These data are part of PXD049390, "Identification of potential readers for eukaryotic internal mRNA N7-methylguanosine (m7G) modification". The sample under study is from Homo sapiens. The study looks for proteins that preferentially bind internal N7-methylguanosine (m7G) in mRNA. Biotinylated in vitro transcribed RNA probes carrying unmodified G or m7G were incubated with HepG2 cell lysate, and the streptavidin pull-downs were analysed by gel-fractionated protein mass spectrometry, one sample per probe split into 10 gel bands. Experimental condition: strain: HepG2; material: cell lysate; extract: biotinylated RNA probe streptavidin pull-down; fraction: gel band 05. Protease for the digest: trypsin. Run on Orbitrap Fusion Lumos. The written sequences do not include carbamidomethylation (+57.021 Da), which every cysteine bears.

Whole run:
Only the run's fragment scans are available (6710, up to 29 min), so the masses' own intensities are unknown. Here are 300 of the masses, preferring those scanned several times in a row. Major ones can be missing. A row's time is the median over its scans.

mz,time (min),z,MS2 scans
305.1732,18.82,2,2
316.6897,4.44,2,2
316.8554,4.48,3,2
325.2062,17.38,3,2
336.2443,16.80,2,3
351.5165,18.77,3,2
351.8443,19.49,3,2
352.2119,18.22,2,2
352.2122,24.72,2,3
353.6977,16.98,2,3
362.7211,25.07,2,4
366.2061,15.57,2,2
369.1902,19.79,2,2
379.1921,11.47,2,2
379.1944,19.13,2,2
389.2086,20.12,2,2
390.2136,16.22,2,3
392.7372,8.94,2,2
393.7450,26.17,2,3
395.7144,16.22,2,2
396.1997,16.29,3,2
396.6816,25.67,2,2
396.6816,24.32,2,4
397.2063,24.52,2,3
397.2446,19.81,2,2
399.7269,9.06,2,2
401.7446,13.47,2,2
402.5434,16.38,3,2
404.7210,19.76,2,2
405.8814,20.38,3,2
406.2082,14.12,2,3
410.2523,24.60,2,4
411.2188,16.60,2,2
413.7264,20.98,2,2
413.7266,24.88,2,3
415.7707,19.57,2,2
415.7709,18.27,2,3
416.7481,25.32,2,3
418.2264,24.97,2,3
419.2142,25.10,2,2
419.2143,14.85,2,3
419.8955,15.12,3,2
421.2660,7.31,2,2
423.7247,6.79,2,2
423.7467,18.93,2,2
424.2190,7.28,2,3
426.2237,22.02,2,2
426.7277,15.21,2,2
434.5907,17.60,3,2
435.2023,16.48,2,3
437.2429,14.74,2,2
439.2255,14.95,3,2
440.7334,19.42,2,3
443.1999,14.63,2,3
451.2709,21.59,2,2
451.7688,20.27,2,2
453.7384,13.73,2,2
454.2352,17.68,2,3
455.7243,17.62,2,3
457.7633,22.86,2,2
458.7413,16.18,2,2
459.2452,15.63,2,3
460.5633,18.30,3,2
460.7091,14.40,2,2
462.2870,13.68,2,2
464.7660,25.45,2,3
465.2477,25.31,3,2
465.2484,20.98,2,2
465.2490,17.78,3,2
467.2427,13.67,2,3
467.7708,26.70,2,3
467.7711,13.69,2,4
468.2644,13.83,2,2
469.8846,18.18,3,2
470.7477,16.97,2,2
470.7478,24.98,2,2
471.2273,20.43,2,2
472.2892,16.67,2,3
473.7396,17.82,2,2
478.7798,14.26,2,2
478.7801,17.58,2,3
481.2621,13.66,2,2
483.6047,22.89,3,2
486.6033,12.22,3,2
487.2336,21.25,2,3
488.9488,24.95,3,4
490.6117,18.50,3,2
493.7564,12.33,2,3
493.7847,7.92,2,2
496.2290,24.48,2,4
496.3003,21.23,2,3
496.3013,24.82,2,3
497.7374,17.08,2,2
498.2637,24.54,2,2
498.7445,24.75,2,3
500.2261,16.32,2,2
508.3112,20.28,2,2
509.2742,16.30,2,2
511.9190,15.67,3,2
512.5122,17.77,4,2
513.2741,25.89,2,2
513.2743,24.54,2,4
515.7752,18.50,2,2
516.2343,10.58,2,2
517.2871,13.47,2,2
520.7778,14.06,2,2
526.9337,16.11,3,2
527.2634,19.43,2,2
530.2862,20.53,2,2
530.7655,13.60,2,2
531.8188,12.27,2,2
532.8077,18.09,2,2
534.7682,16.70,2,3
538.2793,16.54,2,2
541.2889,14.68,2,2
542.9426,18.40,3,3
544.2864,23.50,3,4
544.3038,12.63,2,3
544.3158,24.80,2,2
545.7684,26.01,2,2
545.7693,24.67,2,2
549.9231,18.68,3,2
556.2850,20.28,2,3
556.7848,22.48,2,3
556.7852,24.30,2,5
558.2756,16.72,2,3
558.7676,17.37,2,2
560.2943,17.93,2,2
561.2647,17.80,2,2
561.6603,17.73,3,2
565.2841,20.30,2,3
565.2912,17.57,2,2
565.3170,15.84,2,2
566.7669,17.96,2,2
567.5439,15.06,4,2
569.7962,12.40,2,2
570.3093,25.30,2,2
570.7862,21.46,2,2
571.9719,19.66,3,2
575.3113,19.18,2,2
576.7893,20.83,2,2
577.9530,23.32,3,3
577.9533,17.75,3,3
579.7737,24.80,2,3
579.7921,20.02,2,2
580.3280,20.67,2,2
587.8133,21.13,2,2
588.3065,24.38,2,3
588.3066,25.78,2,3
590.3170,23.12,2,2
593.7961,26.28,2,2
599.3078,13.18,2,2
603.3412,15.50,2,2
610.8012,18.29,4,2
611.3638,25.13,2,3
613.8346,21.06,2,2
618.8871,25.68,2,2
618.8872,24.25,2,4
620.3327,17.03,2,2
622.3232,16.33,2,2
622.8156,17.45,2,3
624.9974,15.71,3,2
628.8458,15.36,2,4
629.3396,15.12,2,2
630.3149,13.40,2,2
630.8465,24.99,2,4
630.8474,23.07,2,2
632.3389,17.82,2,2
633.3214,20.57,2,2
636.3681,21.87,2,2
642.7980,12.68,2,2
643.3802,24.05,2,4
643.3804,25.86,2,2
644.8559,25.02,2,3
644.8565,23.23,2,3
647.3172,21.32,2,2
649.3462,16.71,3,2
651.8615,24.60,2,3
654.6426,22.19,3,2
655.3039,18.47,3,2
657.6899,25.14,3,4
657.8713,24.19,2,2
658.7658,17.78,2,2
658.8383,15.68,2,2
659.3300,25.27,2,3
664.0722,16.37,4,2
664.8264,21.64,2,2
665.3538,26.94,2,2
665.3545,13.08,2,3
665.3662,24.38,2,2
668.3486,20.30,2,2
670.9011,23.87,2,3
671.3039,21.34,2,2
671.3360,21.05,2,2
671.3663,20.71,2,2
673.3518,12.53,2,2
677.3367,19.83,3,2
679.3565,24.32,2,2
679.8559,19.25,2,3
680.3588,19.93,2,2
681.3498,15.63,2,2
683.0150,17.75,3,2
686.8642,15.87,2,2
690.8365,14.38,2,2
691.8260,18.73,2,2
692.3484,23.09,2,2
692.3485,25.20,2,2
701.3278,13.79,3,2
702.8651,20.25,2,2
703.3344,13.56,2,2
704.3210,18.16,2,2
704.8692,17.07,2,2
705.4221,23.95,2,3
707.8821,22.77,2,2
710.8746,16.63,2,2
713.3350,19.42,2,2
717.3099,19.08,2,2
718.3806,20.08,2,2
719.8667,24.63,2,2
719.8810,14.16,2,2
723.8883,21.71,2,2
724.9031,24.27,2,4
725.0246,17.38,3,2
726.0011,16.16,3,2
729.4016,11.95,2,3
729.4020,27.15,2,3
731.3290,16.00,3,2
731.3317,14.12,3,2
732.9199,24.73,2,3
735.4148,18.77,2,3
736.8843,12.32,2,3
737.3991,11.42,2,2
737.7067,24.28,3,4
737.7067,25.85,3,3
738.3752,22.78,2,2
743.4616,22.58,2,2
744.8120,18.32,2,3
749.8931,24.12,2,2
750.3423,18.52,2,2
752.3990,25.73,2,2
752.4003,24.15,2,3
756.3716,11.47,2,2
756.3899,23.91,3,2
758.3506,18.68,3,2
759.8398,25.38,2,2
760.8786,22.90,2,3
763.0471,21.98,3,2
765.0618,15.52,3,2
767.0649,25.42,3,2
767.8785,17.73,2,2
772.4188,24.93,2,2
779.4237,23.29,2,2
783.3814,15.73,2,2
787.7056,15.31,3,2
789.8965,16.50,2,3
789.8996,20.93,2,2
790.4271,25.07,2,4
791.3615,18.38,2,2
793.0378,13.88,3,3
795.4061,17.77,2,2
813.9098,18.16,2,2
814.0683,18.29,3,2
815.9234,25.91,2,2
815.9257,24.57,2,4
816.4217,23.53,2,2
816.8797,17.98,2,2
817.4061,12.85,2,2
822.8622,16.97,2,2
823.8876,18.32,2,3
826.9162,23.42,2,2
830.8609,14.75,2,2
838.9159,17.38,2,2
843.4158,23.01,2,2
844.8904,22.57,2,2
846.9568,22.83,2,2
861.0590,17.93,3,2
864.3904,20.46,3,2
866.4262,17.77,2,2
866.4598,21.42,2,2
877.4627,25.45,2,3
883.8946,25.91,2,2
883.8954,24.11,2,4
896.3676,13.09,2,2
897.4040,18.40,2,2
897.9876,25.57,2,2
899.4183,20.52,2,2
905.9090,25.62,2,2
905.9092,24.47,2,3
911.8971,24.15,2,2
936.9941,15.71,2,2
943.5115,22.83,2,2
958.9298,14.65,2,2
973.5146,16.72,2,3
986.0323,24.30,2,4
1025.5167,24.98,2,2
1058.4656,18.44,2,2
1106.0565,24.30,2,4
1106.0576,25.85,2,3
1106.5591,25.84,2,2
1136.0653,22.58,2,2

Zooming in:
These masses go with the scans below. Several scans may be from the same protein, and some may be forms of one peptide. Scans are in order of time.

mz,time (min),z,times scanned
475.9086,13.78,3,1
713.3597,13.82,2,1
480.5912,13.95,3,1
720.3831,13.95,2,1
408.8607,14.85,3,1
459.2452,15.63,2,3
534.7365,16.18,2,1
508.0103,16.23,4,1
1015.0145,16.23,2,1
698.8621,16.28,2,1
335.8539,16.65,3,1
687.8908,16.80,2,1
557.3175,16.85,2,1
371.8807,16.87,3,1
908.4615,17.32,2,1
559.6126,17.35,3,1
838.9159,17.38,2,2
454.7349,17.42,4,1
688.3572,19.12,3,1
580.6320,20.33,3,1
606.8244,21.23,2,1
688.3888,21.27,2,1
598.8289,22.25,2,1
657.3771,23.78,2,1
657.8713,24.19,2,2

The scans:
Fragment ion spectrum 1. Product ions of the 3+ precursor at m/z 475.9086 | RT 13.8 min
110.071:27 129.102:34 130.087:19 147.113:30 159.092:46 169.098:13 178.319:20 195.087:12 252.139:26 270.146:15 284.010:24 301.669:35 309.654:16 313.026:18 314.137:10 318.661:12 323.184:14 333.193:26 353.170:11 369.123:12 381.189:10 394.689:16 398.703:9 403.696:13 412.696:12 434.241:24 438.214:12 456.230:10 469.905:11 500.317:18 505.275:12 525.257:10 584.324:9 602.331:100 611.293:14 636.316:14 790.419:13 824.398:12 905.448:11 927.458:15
Call: HGKPTDSTPATWK (confidence 99%)
Assigned peaks: 147.113 -> y1, 333.193 -> y2, 434.241 -> y3, 505.275 -> y4, 602.331 -> y5, 301.669 -> y5++, 790.419 -> y7, 905.448 -> y8, 195.087 -> b2, 323.184 -> b3, 636.316 -> b6, 318.661 -> b6++, 824.398 -> b8, 412.696 -> b8++, 129.102 -> y1-H2O, 130.087 -> y1-NH3, 584.324 -> y5-H2O, 252.139 -> b5-H2O++, 309.654 -> b6-H2O++, 353.170 -> b7-H2O++, 403.696 -> b8-H2O++, 469.905 -> prec-H2O+++, 169.098 -> int. PA, 270.146 -> int. TPA, 314.137 -> int. PTD, 110.071 -> immonium H, 159.092 -> immonium W

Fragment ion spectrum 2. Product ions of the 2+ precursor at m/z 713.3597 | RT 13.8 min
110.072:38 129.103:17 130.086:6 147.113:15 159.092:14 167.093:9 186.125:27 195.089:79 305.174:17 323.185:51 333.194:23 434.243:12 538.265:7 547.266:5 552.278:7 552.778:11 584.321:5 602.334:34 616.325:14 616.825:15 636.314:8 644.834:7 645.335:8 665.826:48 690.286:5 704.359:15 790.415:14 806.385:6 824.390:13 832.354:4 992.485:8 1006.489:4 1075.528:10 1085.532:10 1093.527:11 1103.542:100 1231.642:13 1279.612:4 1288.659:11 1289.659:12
The same neutral mass as scan 1, in a different charge state and at about the same time. Recurring here: that scan's b3, b6, b8, y1, y2, y3, y5 and y7.
Call: HGKPTDSTPATWK (confidence 99%)
Assigned peaks: 147.113 -> y1, 333.194 -> y2, 434.243 -> y3, 602.334 -> y5, 790.415 -> y7, 1006.489 -> y9, 1103.542 -> y10, 552.278 -> y10++, 1231.642 -> y11, 616.325 -> y11++, 1288.659 -> y12, 644.834 -> y12++, 195.089 -> b2, 323.185 -> b3, 636.314 -> b6, 824.390 -> b8, 992.485 -> b10, 1093.527 -> b11, 547.266 -> b11++, 1279.612 -> b12, 129.103 -> y1-H2O, 130.086 -> y1-NH3, 584.321 -> y5-H2O, 1085.532 -> y10-H2O, 305.174 -> b3-H2O, 806.385 -> b8-H2O, 1075.528 -> b11-H2O, 538.265 -> b11-H2O++, 167.093 -> a2, 704.359 -> prec-H2O++, 186.125 -> int. GK, 110.072 -> immonium H, 159.092 -> immonium W, 616.825 -> y11++ iso1, 645.335 -> y12++ iso1, 1289.659 -> y12 iso1

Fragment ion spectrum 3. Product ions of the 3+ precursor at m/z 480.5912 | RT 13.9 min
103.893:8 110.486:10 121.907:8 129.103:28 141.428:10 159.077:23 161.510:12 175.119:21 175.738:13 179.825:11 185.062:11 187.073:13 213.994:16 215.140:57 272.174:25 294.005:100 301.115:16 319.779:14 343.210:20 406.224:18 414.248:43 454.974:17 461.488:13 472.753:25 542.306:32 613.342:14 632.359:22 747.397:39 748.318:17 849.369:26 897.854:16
Call: DANIKSPTAQAAPR (confidence 99%)
Assigned peaks: 175.119 -> y1, 272.174 -> y2, 343.210 -> y3, 414.248 -> y4, 542.306 -> y5, 613.342 -> y6, 406.224 -> y8++, 187.073 -> b2, 301.115 -> b3, 159.077 -> a2

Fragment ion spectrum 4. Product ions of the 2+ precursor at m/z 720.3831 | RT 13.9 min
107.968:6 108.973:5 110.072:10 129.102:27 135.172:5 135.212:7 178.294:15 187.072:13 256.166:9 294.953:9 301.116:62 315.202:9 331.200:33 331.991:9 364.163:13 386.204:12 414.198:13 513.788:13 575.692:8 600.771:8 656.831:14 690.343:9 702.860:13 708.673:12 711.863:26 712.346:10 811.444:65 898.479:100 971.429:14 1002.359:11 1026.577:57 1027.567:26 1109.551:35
Call: DANIKSPTAQAAPR (confidence 90%)
Assigned peaks: 811.444 -> y8, 1026.577 -> y10, 513.788 -> y10++, 187.072 -> b2, 301.116 -> b3, 414.198 -> b4, 898.479 -> b9, 386.204 -> a4, 711.863 -> prec-NH3++

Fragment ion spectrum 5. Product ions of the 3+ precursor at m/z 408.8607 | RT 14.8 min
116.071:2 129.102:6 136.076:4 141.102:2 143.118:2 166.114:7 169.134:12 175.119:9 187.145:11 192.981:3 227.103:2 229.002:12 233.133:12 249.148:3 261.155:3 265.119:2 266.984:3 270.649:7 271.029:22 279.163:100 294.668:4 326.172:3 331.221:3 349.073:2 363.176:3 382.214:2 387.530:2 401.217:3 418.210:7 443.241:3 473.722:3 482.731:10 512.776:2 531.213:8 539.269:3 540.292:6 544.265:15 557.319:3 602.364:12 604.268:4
Call: M(+15.99)IEYDPERR (confidence 99%)
Assigned peaks: 175.119 -> y1, 331.221 -> y2, 166.114 -> y2++, 557.319 -> y4, 279.163 -> y4++, 418.210 -> y6++, 482.731 -> y7++, 539.269 -> y8++, 443.241 -> y3-NH3, 540.292 -> y4-NH3, 270.649 -> y4-NH3++, 473.722 -> y7-H2O++, 326.172 -> b3-CH4SO, 604.268 -> b5-CH4SO, 233.133 -> a2, 387.530 -> prec-CH4SO+++, 227.103 -> int. PE, 136.076 -> immonium Y

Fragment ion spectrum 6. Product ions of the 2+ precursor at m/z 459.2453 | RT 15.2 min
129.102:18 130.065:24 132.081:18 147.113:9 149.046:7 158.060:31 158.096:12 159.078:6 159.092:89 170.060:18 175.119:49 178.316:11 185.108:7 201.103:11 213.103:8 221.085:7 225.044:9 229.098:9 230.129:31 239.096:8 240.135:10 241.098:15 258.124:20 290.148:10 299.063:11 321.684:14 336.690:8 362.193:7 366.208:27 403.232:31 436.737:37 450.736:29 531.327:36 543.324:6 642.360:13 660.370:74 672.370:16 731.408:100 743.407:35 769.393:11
Call: WAEKLDR (confidence 99%)
Assigned peaks: 175.119 -> y1, 290.148 -> y2, 403.232 -> y3, 531.327 -> y4, 660.370 -> y5, 731.408 -> y6, 366.208 -> y6++, 258.124 -> b2, 642.360 -> y5-H2O, 321.684 -> y5-H2O++, 230.129 -> a2, 450.736 -> prec-NH3++, 159.092 -> immonium W

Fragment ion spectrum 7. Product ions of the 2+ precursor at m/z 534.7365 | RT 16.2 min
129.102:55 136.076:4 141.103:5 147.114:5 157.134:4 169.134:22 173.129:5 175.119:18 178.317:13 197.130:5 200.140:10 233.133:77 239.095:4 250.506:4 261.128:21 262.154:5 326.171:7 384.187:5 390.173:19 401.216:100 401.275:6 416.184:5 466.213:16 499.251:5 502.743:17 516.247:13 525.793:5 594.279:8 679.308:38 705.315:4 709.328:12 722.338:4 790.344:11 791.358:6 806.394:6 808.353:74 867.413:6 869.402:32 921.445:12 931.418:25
Call: M(+15.99)IEYDPER (confidence 99%)
Assigned peaks: 175.119 -> y1, 401.216 -> y3, 516.247 -> y4, 679.308 -> y5, 808.353 -> y6, 921.445 -> y7, 261.128 -> b2, 390.173 -> b3, 384.187 -> y3-NH3, 790.344 -> y6-H2O, 197.130 -> b2-CH4SO, 326.171 -> b3-CH4SO, 233.133 -> a2, 502.743 -> prec-CH4SO++, 136.076 -> immonium Y

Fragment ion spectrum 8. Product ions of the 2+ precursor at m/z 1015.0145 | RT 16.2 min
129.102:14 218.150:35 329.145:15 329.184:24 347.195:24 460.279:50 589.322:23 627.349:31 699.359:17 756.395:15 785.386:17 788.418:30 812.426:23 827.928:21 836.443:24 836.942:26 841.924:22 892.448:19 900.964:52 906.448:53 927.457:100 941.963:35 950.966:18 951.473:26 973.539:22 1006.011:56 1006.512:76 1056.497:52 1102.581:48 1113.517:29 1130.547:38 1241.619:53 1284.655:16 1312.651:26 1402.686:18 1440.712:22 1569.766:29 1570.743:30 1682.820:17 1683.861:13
Call: LDELRGQDEGKAQELEAK (confidence 99%)
Assigned peaks: 218.150 -> y2, 347.195 -> y3, 460.279 -> y4, 589.322 -> y5, 788.418 -> y7, 973.539 -> y9, 1102.581 -> y10, 1402.686 -> y13, 836.443 -> y15++, 900.964 -> y16++, 627.349 -> b5, 812.426 -> b7, 927.457 -> b8, 1056.497 -> b9, 1113.517 -> b10, 1241.619 -> b11, 1312.651 -> b12, 1440.712 -> b13, 1569.766 -> b14, 785.386 -> b14++, 841.924 -> b15++, 906.448 -> b16++, 941.963 -> b17++, 129.102 -> y1-H2O, 329.184 -> y3-H2O, 827.928 -> y15-NH3++, 892.448 -> y16-NH3++, 1284.655 -> a12, 1006.011 -> prec-H2O++, 1006.512 -> prec-NH3++, 329.145 -> int. AQE, 836.942 -> y15++ iso1

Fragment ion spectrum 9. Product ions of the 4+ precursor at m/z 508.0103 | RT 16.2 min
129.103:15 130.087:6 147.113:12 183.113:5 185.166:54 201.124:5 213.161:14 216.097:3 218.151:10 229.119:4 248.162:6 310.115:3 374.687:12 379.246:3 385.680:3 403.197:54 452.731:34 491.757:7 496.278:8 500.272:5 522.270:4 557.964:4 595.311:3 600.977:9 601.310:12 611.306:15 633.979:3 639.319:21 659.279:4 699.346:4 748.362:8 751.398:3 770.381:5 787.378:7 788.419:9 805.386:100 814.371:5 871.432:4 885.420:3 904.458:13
Call: LDELRGQDEGKAQELEAK (confidence 90%)
Assigned peaks: 147.113 -> y1, 218.151 -> y2, 788.419 -> y7, 557.964 -> y15+++, 600.977 -> y16+++, 639.319 -> y17+++, 229.119 -> b2, 129.103 -> y1-H2O, 130.087 -> y1-NH3, 201.124 -> a2, 601.310 -> y16+++ iso1

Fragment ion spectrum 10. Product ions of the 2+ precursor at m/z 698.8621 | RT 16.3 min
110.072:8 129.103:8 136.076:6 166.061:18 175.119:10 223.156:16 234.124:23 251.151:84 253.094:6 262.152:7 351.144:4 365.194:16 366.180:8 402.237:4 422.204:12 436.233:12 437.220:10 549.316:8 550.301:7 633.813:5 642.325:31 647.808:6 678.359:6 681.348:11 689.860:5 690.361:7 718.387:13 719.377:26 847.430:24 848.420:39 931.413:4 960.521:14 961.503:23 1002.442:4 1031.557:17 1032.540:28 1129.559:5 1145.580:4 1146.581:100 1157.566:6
Call: LHNAIEGGTQ(+0.98)LSR (confidence 85%); LHN(+0.98)AIEGGTQLSR (confidence 5%)
The site of the modification is ambiguous.
Assigned peaks for the first candidate: 175.119 -> y1, 262.152 -> y2, 719.377 -> y7, 848.420 -> y8, 961.503 -> y9, 1032.540 -> y10, 1146.581 -> y11, 642.325 -> y12++, 251.151 -> b2, 365.194 -> b3, 436.233 -> b4, 549.316 -> b5, 678.359 -> b6, 1129.559 -> y11-NH3, 633.813 -> y12-NH3++, 223.156 -> a2, 689.860 -> prec-H2O++, 690.361 -> prec-NH3++, 110.072 -> immonium H

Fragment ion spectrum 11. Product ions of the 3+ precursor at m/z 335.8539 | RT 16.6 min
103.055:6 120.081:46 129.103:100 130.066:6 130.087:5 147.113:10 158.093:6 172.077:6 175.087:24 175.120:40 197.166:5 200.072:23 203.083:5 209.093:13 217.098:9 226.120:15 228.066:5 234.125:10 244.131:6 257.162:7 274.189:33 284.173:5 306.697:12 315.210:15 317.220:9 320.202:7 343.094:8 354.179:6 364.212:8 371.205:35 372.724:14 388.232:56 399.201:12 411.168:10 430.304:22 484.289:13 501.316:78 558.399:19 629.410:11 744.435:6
Call: NFDKLNVR (confidence 99%)
Assigned peaks: 175.120 -> y1, 274.189 -> y2, 388.232 -> y3, 501.316 -> y4, 629.410 -> y5, 315.210 -> y5++, 744.435 -> y6, 372.724 -> y6++, 158.093 -> y1-NH3, 257.162 -> y2-NH3, 371.205 -> y3-NH3, 484.289 -> y4-NH3, 306.697 -> y5-NH3++, 364.212 -> y6-NH3++, 234.125 -> a2, 244.131 -> int. DK, 120.081 -> immonium F

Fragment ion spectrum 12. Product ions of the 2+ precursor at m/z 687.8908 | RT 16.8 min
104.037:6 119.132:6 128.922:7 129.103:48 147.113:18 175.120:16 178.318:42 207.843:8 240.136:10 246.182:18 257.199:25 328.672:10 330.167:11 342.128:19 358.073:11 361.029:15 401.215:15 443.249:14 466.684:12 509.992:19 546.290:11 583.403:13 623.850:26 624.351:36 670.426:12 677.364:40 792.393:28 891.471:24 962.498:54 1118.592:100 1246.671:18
Call: KKGVAVDYLPER (confidence 99%)
Assigned peaks: 175.120 -> y1, 401.215 -> y3, 677.364 -> y5, 792.393 -> y6, 891.471 -> y7, 962.498 -> y8, 1118.592 -> y10, 1246.671 -> y11, 623.850 -> y11++, 257.199 -> b2, 583.403 -> b6, 624.351 -> y11++ iso1

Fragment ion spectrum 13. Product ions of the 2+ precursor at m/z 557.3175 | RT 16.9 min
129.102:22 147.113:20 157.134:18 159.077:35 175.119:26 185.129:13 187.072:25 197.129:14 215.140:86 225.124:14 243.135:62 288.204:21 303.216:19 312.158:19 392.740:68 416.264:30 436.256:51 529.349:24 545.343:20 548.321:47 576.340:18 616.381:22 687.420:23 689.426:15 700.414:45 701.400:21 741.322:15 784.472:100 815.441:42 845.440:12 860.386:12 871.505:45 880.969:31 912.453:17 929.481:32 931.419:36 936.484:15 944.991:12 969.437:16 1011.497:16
Call: ELSPAALEKR (confidence 99%)
Assigned peaks: 175.119 -> y1, 303.216 -> y2, 545.343 -> y4, 616.381 -> y5, 687.420 -> y6, 784.472 -> y7, 392.740 -> y7++, 871.505 -> y8, 436.256 -> y8++, 243.135 -> b2, 225.124 -> b2-H2O, 312.158 -> b3-H2O, 215.140 -> a2, 157.134 -> int. AL-CO, 185.129 -> int. AL

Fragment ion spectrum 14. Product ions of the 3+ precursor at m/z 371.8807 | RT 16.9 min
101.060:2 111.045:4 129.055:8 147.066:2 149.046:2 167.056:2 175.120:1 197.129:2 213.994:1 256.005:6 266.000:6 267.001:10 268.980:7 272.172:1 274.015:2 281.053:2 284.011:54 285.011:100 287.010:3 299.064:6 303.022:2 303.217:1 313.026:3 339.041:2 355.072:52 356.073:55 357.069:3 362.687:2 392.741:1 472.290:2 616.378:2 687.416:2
Same neutral mass as scan 13, in a different charge state and at about the same time. Recurring here: that scan's y1, y2, y5, y6 and y7++.
Call: ELSPAALEKR (confidence 90%)
Assigned peaks: 175.120 -> y1, 303.217 -> y2, 616.378 -> y5, 687.416 -> y6, 392.741 -> y7++

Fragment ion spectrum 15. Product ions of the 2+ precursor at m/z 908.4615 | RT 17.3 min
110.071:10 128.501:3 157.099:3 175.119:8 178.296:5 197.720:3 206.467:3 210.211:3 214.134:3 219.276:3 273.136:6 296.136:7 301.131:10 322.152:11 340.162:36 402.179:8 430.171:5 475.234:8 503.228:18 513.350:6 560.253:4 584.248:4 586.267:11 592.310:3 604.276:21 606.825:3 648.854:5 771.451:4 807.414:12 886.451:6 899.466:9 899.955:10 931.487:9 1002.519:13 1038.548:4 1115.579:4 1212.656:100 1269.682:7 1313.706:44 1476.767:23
Call: TTHYTPLACGSNPLKR (confidence 99%)
Assigned peaks: 175.119 -> y1, 513.350 -> y4, 771.451 -> y7, 931.487 -> y8, 1002.519 -> y9, 1212.656 -> y11, 606.825 -> y11++, 1313.706 -> y12, 1476.767 -> y13, 807.414 -> y14++, 340.162 -> b3, 503.228 -> b4, 604.276 -> b5, 322.152 -> b3-H2O, 586.267 -> b5-H2O, 475.234 -> a4, 899.466 -> prec-H2O++, 899.955 -> prec-NH3++, 273.136 -> int. HY-CO, 301.131 -> int. HY, 402.179 -> int. THY, 110.071 -> immonium H

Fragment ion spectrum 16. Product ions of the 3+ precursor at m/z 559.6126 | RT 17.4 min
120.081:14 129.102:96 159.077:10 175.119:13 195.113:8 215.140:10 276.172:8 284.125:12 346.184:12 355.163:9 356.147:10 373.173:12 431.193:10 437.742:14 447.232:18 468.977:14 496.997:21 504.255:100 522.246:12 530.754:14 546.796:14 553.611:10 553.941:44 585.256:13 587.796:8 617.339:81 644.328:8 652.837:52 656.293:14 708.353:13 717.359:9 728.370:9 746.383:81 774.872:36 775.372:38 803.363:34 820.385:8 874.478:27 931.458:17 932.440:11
Call: KDEPDAFKELGTGNR (confidence 99%)
Assigned peaks: 175.119 -> y1, 346.184 -> y3, 447.232 -> y4, 504.255 -> y5, 617.339 -> y6, 746.383 -> y7, 874.478 -> y8, 437.742 -> y8++, 546.796 -> y10++, 652.837 -> y12++, 717.359 -> y13++, 774.872 -> y14++, 373.173 -> b3, 585.256 -> b5, 656.293 -> b6, 803.363 -> b7, 931.458 -> b8, 530.754 -> b9++, 728.370 -> y7-H2O, 644.328 -> y12-NH3++, 708.353 -> y13-H2O++, 355.163 -> b3-H2O, 356.147 -> b3-NH3, 284.125 -> b5-H2O++, 522.246 -> b9-NH3++, 553.611 -> prec-H2O+++, 553.941 -> prec-NH3+++, 159.077 -> int. GT, 276.172 -> int. FK, 431.193 -> int. PDAF, 120.081 -> immonium F, 775.372 -> y14++ iso1

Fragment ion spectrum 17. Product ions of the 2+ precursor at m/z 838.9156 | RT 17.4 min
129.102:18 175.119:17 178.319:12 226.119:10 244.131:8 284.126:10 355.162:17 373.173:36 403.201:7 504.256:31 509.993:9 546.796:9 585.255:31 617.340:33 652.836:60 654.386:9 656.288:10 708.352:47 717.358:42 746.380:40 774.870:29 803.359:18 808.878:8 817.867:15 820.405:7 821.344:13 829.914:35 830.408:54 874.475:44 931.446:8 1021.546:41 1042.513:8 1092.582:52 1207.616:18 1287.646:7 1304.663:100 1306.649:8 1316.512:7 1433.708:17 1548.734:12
Same neutral mass as scan 16, in a different charge state and at about the same time. The peaks in common include that scan's y5, y6, y7, y8, y10++, y12++, y13++ and y14++.
Call: KDEPDAFKELGTGNR (confidence 99%)
Assigned peaks: 175.119 -> y1, 504.256 -> y5, 617.340 -> y6, 746.380 -> y7, 874.475 -> y8, 1021.546 -> y9, 1092.582 -> y10, 546.796 -> y10++, 1207.616 -> y11, 1304.663 -> y12, 652.836 -> y12++, 1433.708 -> y13, 717.358 -> y13++, 1548.734 -> y14, 774.870 -> y14++, 244.131 -> b2, 373.173 -> b3, 585.255 -> b5, 656.288 -> b6, 803.359 -> b7, 931.446 -> b8, 1287.646 -> y12-NH3, 708.352 -> y13-H2O++, 226.119 -> b2-H2O, 355.162 -> b3-H2O, 829.914 -> prec-H2O++, 830.408 -> prec-NH3++, 284.126 -> int. PDA

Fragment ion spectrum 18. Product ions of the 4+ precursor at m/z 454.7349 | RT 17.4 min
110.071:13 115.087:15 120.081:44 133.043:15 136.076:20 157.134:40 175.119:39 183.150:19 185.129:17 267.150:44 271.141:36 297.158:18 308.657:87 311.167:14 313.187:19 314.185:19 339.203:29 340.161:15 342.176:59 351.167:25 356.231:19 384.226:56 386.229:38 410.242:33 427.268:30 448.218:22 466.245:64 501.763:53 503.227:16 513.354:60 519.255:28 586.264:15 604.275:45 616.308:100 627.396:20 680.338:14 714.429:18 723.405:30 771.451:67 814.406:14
Same neutral mass as scan 15, in a different charge state and at about the same time. Shared peaks include scan 15's b3, b4, b5, y1, y4 and y7.
Call: TTHYTPLACGSNPLKR (confidence 99%)
Assigned peaks: 175.119 -> y1, 513.354 -> y4, 627.396 -> y5, 714.429 -> y6, 771.451 -> y7, 386.229 -> y7++, 466.245 -> y8++, 311.167 -> y8+++, 501.763 -> y9++, 340.161 -> b3, 503.227 -> b4, 604.275 -> b5, 351.167 -> b6++, 814.406 -> b7, 586.264 -> b5-H2O, 157.134 -> int. LA-CO, 185.129 -> int. LA, 110.071 -> immonium H, 133.043 -> immonium C(cam), 136.076 -> immonium Y

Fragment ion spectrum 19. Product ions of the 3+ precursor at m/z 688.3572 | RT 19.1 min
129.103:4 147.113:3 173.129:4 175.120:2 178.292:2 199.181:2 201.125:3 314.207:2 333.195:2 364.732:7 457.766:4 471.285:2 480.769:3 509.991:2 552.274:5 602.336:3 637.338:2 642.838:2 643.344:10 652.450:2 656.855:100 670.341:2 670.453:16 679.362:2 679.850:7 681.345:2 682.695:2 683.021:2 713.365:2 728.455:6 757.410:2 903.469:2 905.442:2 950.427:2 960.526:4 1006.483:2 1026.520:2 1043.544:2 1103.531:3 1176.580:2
Against scan 2, the neutral mass is about 637.34 Da heavier. The peaks in common include that scan's y1, y2, y5, y9, y10 and y10++. Shifted by that mass: scan 2's b3 to 960.526 (b9 here).
Call: (-17.03)-QGLLDKHGKPTDSTPATWK (confidence 90%)
Assigned peaks: 147.113 -> y1, 333.195 -> y2, 602.336 -> y5, 905.442 -> y8, 1006.483 -> y9, 1103.531 -> y10, 552.274 -> y10++, 713.365 -> y13++, 960.526 -> b9, 480.769 -> b9++, 637.338 -> b12++, 129.103 -> y1-H2O, 757.410 -> b7-H2O

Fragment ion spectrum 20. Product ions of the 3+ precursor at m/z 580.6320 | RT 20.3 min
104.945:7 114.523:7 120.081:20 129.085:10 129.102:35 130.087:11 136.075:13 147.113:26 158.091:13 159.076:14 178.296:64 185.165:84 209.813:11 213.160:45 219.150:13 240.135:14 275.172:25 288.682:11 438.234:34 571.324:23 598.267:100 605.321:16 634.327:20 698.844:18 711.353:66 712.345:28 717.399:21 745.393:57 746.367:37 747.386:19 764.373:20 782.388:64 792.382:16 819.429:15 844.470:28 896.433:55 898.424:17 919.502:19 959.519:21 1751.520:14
Call: LVMKDSAVNAICYGAK (confidence 99%)
Assigned peaks: 147.113 -> y1, 275.172 -> y3, 438.234 -> y4, 598.267 -> y5, 711.353 -> y6, 782.388 -> y7, 896.433 -> y8, 698.844 -> y13++, 764.373 -> y14++, 213.160 -> b2, 745.393 -> b7, 844.470 -> b8, 129.102 -> y1-H2O, 130.087 -> y1-NH3, 185.165 -> a2, 717.399 -> a7, 159.076 -> int. SA, 136.075 -> immonium Y

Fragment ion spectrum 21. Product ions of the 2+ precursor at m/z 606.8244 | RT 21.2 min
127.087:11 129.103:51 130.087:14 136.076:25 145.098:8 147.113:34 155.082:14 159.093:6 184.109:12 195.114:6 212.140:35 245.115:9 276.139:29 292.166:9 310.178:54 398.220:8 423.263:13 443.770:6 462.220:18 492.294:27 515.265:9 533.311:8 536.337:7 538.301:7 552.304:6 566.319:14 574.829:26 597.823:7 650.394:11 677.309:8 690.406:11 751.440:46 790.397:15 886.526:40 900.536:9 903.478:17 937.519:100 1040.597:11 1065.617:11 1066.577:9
Call: M(+15.99)KWTNLLYK (confidence 99%)
Assigned peaks: 147.113 -> y1, 310.178 -> y2, 423.263 -> y3, 650.394 -> y5, 751.440 -> y6, 937.519 -> y7, 1065.617 -> y8, 533.311 -> y8++, 276.139 -> b2, 462.220 -> b3, 677.309 -> b5, 790.397 -> b6, 903.478 -> b7, 129.103 -> y1-H2O, 130.087 -> y1-NH3, 292.166 -> y2-H2O, 212.140 -> b2-CH4SO, 398.220 -> b3-CH4SO, 574.829 -> prec-CH4SO++, 597.823 -> prec-H2O++, 515.265 -> int. WTNL, 136.076 -> immonium Y, 159.093 -> immonium W

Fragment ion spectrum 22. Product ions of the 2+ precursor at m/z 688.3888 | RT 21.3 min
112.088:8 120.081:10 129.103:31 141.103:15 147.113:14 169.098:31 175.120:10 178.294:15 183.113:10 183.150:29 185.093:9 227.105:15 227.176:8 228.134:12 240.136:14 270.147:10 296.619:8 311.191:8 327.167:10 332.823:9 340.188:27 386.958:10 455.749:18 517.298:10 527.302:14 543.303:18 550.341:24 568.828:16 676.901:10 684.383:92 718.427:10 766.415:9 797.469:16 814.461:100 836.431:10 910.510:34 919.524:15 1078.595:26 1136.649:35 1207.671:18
Call: APAPELLPANVAGR (confidence 90%)
Assigned peaks: 175.120 -> y1, 684.383 -> y7, 797.469 -> y8, 1136.649 -> y11, 568.828 -> y11++, 169.098 -> b2, 240.136 -> b3, 141.103 -> a2, 228.134 -> int. VAG, 340.188 -> int. PEL, 112.088 -> immonium R-NH3

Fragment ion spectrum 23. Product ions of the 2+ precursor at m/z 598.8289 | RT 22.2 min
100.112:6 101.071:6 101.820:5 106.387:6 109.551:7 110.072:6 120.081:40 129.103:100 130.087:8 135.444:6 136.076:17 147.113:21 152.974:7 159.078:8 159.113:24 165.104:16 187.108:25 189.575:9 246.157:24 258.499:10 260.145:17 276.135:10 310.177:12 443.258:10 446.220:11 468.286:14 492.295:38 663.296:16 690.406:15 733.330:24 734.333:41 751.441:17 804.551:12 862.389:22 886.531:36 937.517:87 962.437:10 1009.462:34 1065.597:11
Against scan 21, this peptide measures about 15.99 Da lighter. The peaks in common include scan 21's y1, y2, y6, y7 and y8. Shifted by that mass: scan 21's b2 to 260.145, b3 to 446.220.
Call: MKWTNLLYK (confidence 99%)
Assigned peaks: 147.113 -> y1, 310.177 -> y2, 751.441 -> y6, 937.517 -> y7, 1065.597 -> y8, 260.145 -> b2, 446.220 -> b3, 129.103 -> y1-H2O, 130.087 -> y1-NH3, 136.076 -> immonium Y

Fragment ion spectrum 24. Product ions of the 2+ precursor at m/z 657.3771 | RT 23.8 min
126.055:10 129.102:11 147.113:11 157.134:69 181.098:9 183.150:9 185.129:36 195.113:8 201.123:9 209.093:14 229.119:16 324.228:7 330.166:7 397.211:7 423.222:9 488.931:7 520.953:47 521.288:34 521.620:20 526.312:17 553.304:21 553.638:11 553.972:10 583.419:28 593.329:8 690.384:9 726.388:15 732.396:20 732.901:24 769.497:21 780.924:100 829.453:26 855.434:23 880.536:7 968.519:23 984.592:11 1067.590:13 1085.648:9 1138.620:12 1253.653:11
Call: LDTSQWPLLLK (confidence 99%)
Assigned peaks: 147.113 -> y1, 583.419 -> y5, 769.497 -> y6, 984.592 -> y8, 229.119 -> b2, 330.166 -> b3, 129.102 -> y1-H2O, 880.536 -> y7-NH3, 201.123 -> a2
Probable co-eluting peptide: AIEPPPLDAVIEAEHTLR, charge 3, m/z 657.69; its peaks: 185.129 -> b2, 526.312 -> y4, 726.388 -> y6, 855.434 -> y7, 968.519 -> y8, 1067.590 -> y9, 1138.620 -> y10, 1253.653 -> y11

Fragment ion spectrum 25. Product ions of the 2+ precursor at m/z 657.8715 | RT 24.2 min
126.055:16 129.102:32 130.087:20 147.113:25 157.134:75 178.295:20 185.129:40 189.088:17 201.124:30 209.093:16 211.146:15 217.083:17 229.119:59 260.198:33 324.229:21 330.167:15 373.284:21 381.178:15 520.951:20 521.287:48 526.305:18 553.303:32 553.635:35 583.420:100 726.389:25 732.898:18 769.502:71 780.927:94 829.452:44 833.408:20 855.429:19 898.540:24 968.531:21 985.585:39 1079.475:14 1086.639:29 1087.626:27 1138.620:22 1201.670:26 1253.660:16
Relative to scan 24, this peptide measures about 0.99 Da heavier. Shared peaks include scan 24's b2, b3, y1, y5 and y6. Moved by the same mass: scan 24's y8 to 985.585.
Call: LDTSQ(+0.98)WPLLLK (confidence 99%)
Assigned peaks: 147.113 -> y1, 260.198 -> y2, 373.284 -> y3, 583.420 -> y5, 769.502 -> y6, 898.540 -> y7, 985.585 -> y8, 1086.639 -> y9, 1201.670 -> y10, 229.119 -> b2, 330.167 -> b3, 129.102 -> y1-H2O, 130.087 -> y1-NH3, 201.124 -> a2, 189.088 -> int. TS, 211.146 -> int. PL, 217.083 -> int. DT, 324.229 -> int. PLL

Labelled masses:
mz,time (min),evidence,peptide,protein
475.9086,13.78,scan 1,HGKPTDSTPATWK,DKC1
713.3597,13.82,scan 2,HGKPTDSTPATWK,DKC1
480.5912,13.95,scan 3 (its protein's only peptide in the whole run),DANIKSPTAQAAPR,QKI (or a close relative) (rests on one peptide)
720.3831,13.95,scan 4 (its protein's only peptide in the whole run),DANIKSPTAQAAPR,QKI (or a close relative) (rests on one peptide)
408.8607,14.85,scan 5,M(+15.99)IEYDPERR,DKC1
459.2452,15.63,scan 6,WAEKLDR,P4HA1
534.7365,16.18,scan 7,M(+15.99)IEYDPER,DKC1
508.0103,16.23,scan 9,LDELRGQDEGKAQELEAK,SURF6
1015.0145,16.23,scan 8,LDELRGQDEGKAQELEAK,SURF6
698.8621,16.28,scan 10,LHNAIEGGTQ(+0.98)LSR (site uncertain),DKC1
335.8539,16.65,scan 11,NFDKLNVR,DKC1
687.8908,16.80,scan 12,KKGVAVDYLPER,P4HA1
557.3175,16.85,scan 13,ELSPAALEKR,SURF6
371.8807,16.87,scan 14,ELSPAALEKR,SURF6
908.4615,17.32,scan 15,TTHYTPLACGSNPLKR,DKC1
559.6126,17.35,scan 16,KDEPDAFKELGTGNR,P4HA1
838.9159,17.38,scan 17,KDEPDAFKELGTGNR,P4HA1
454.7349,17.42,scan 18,TTHYTPLACGSNPLKR,DKC1
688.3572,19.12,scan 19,(-17.03)-QGLLDKHGKPTDSTPATWK,DKC1
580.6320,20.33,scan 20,LVMKDSAVNAICYGAK,DKC1
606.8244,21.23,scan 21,M(+15.99)KWTNLLYK,SURF6
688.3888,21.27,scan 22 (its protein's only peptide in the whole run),APAPELLPANVAGR,TSEN54 (rests on one peptide)
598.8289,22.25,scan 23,MKWTNLLYK,SURF6
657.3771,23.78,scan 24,LDTSQWPLLLK,DKC1
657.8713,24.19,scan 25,LDTSQ(+0.98)WPLLLK,DKC1

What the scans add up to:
- Scans 1, 2, 5, 7, 10, 11, 15, 18, 19, 20, 24 and 25: 9 peptides of H/ACA ribonucleoprotein complex subunit DKC1 (DKC1, O60832). These scans cover residues 47-81, 159-171, 204-212, 299-314 and 395-413 of its 514 residues.
- Scans 6, 12, 16 and 17: 3 peptides of Prolyl 4-hydroxylase subunit alpha-1 (P4HA1, P13674). These scans cover residues 59-65, 275-286 and 435-449 of its 534 residues.
- Scans 8, 9, 13, 14, 21 and 23: 3 peptides of Surfeit locus protein 6 (SURF6, O75683). These scans cover residues 136-145 and 250-276 of its 361 residues.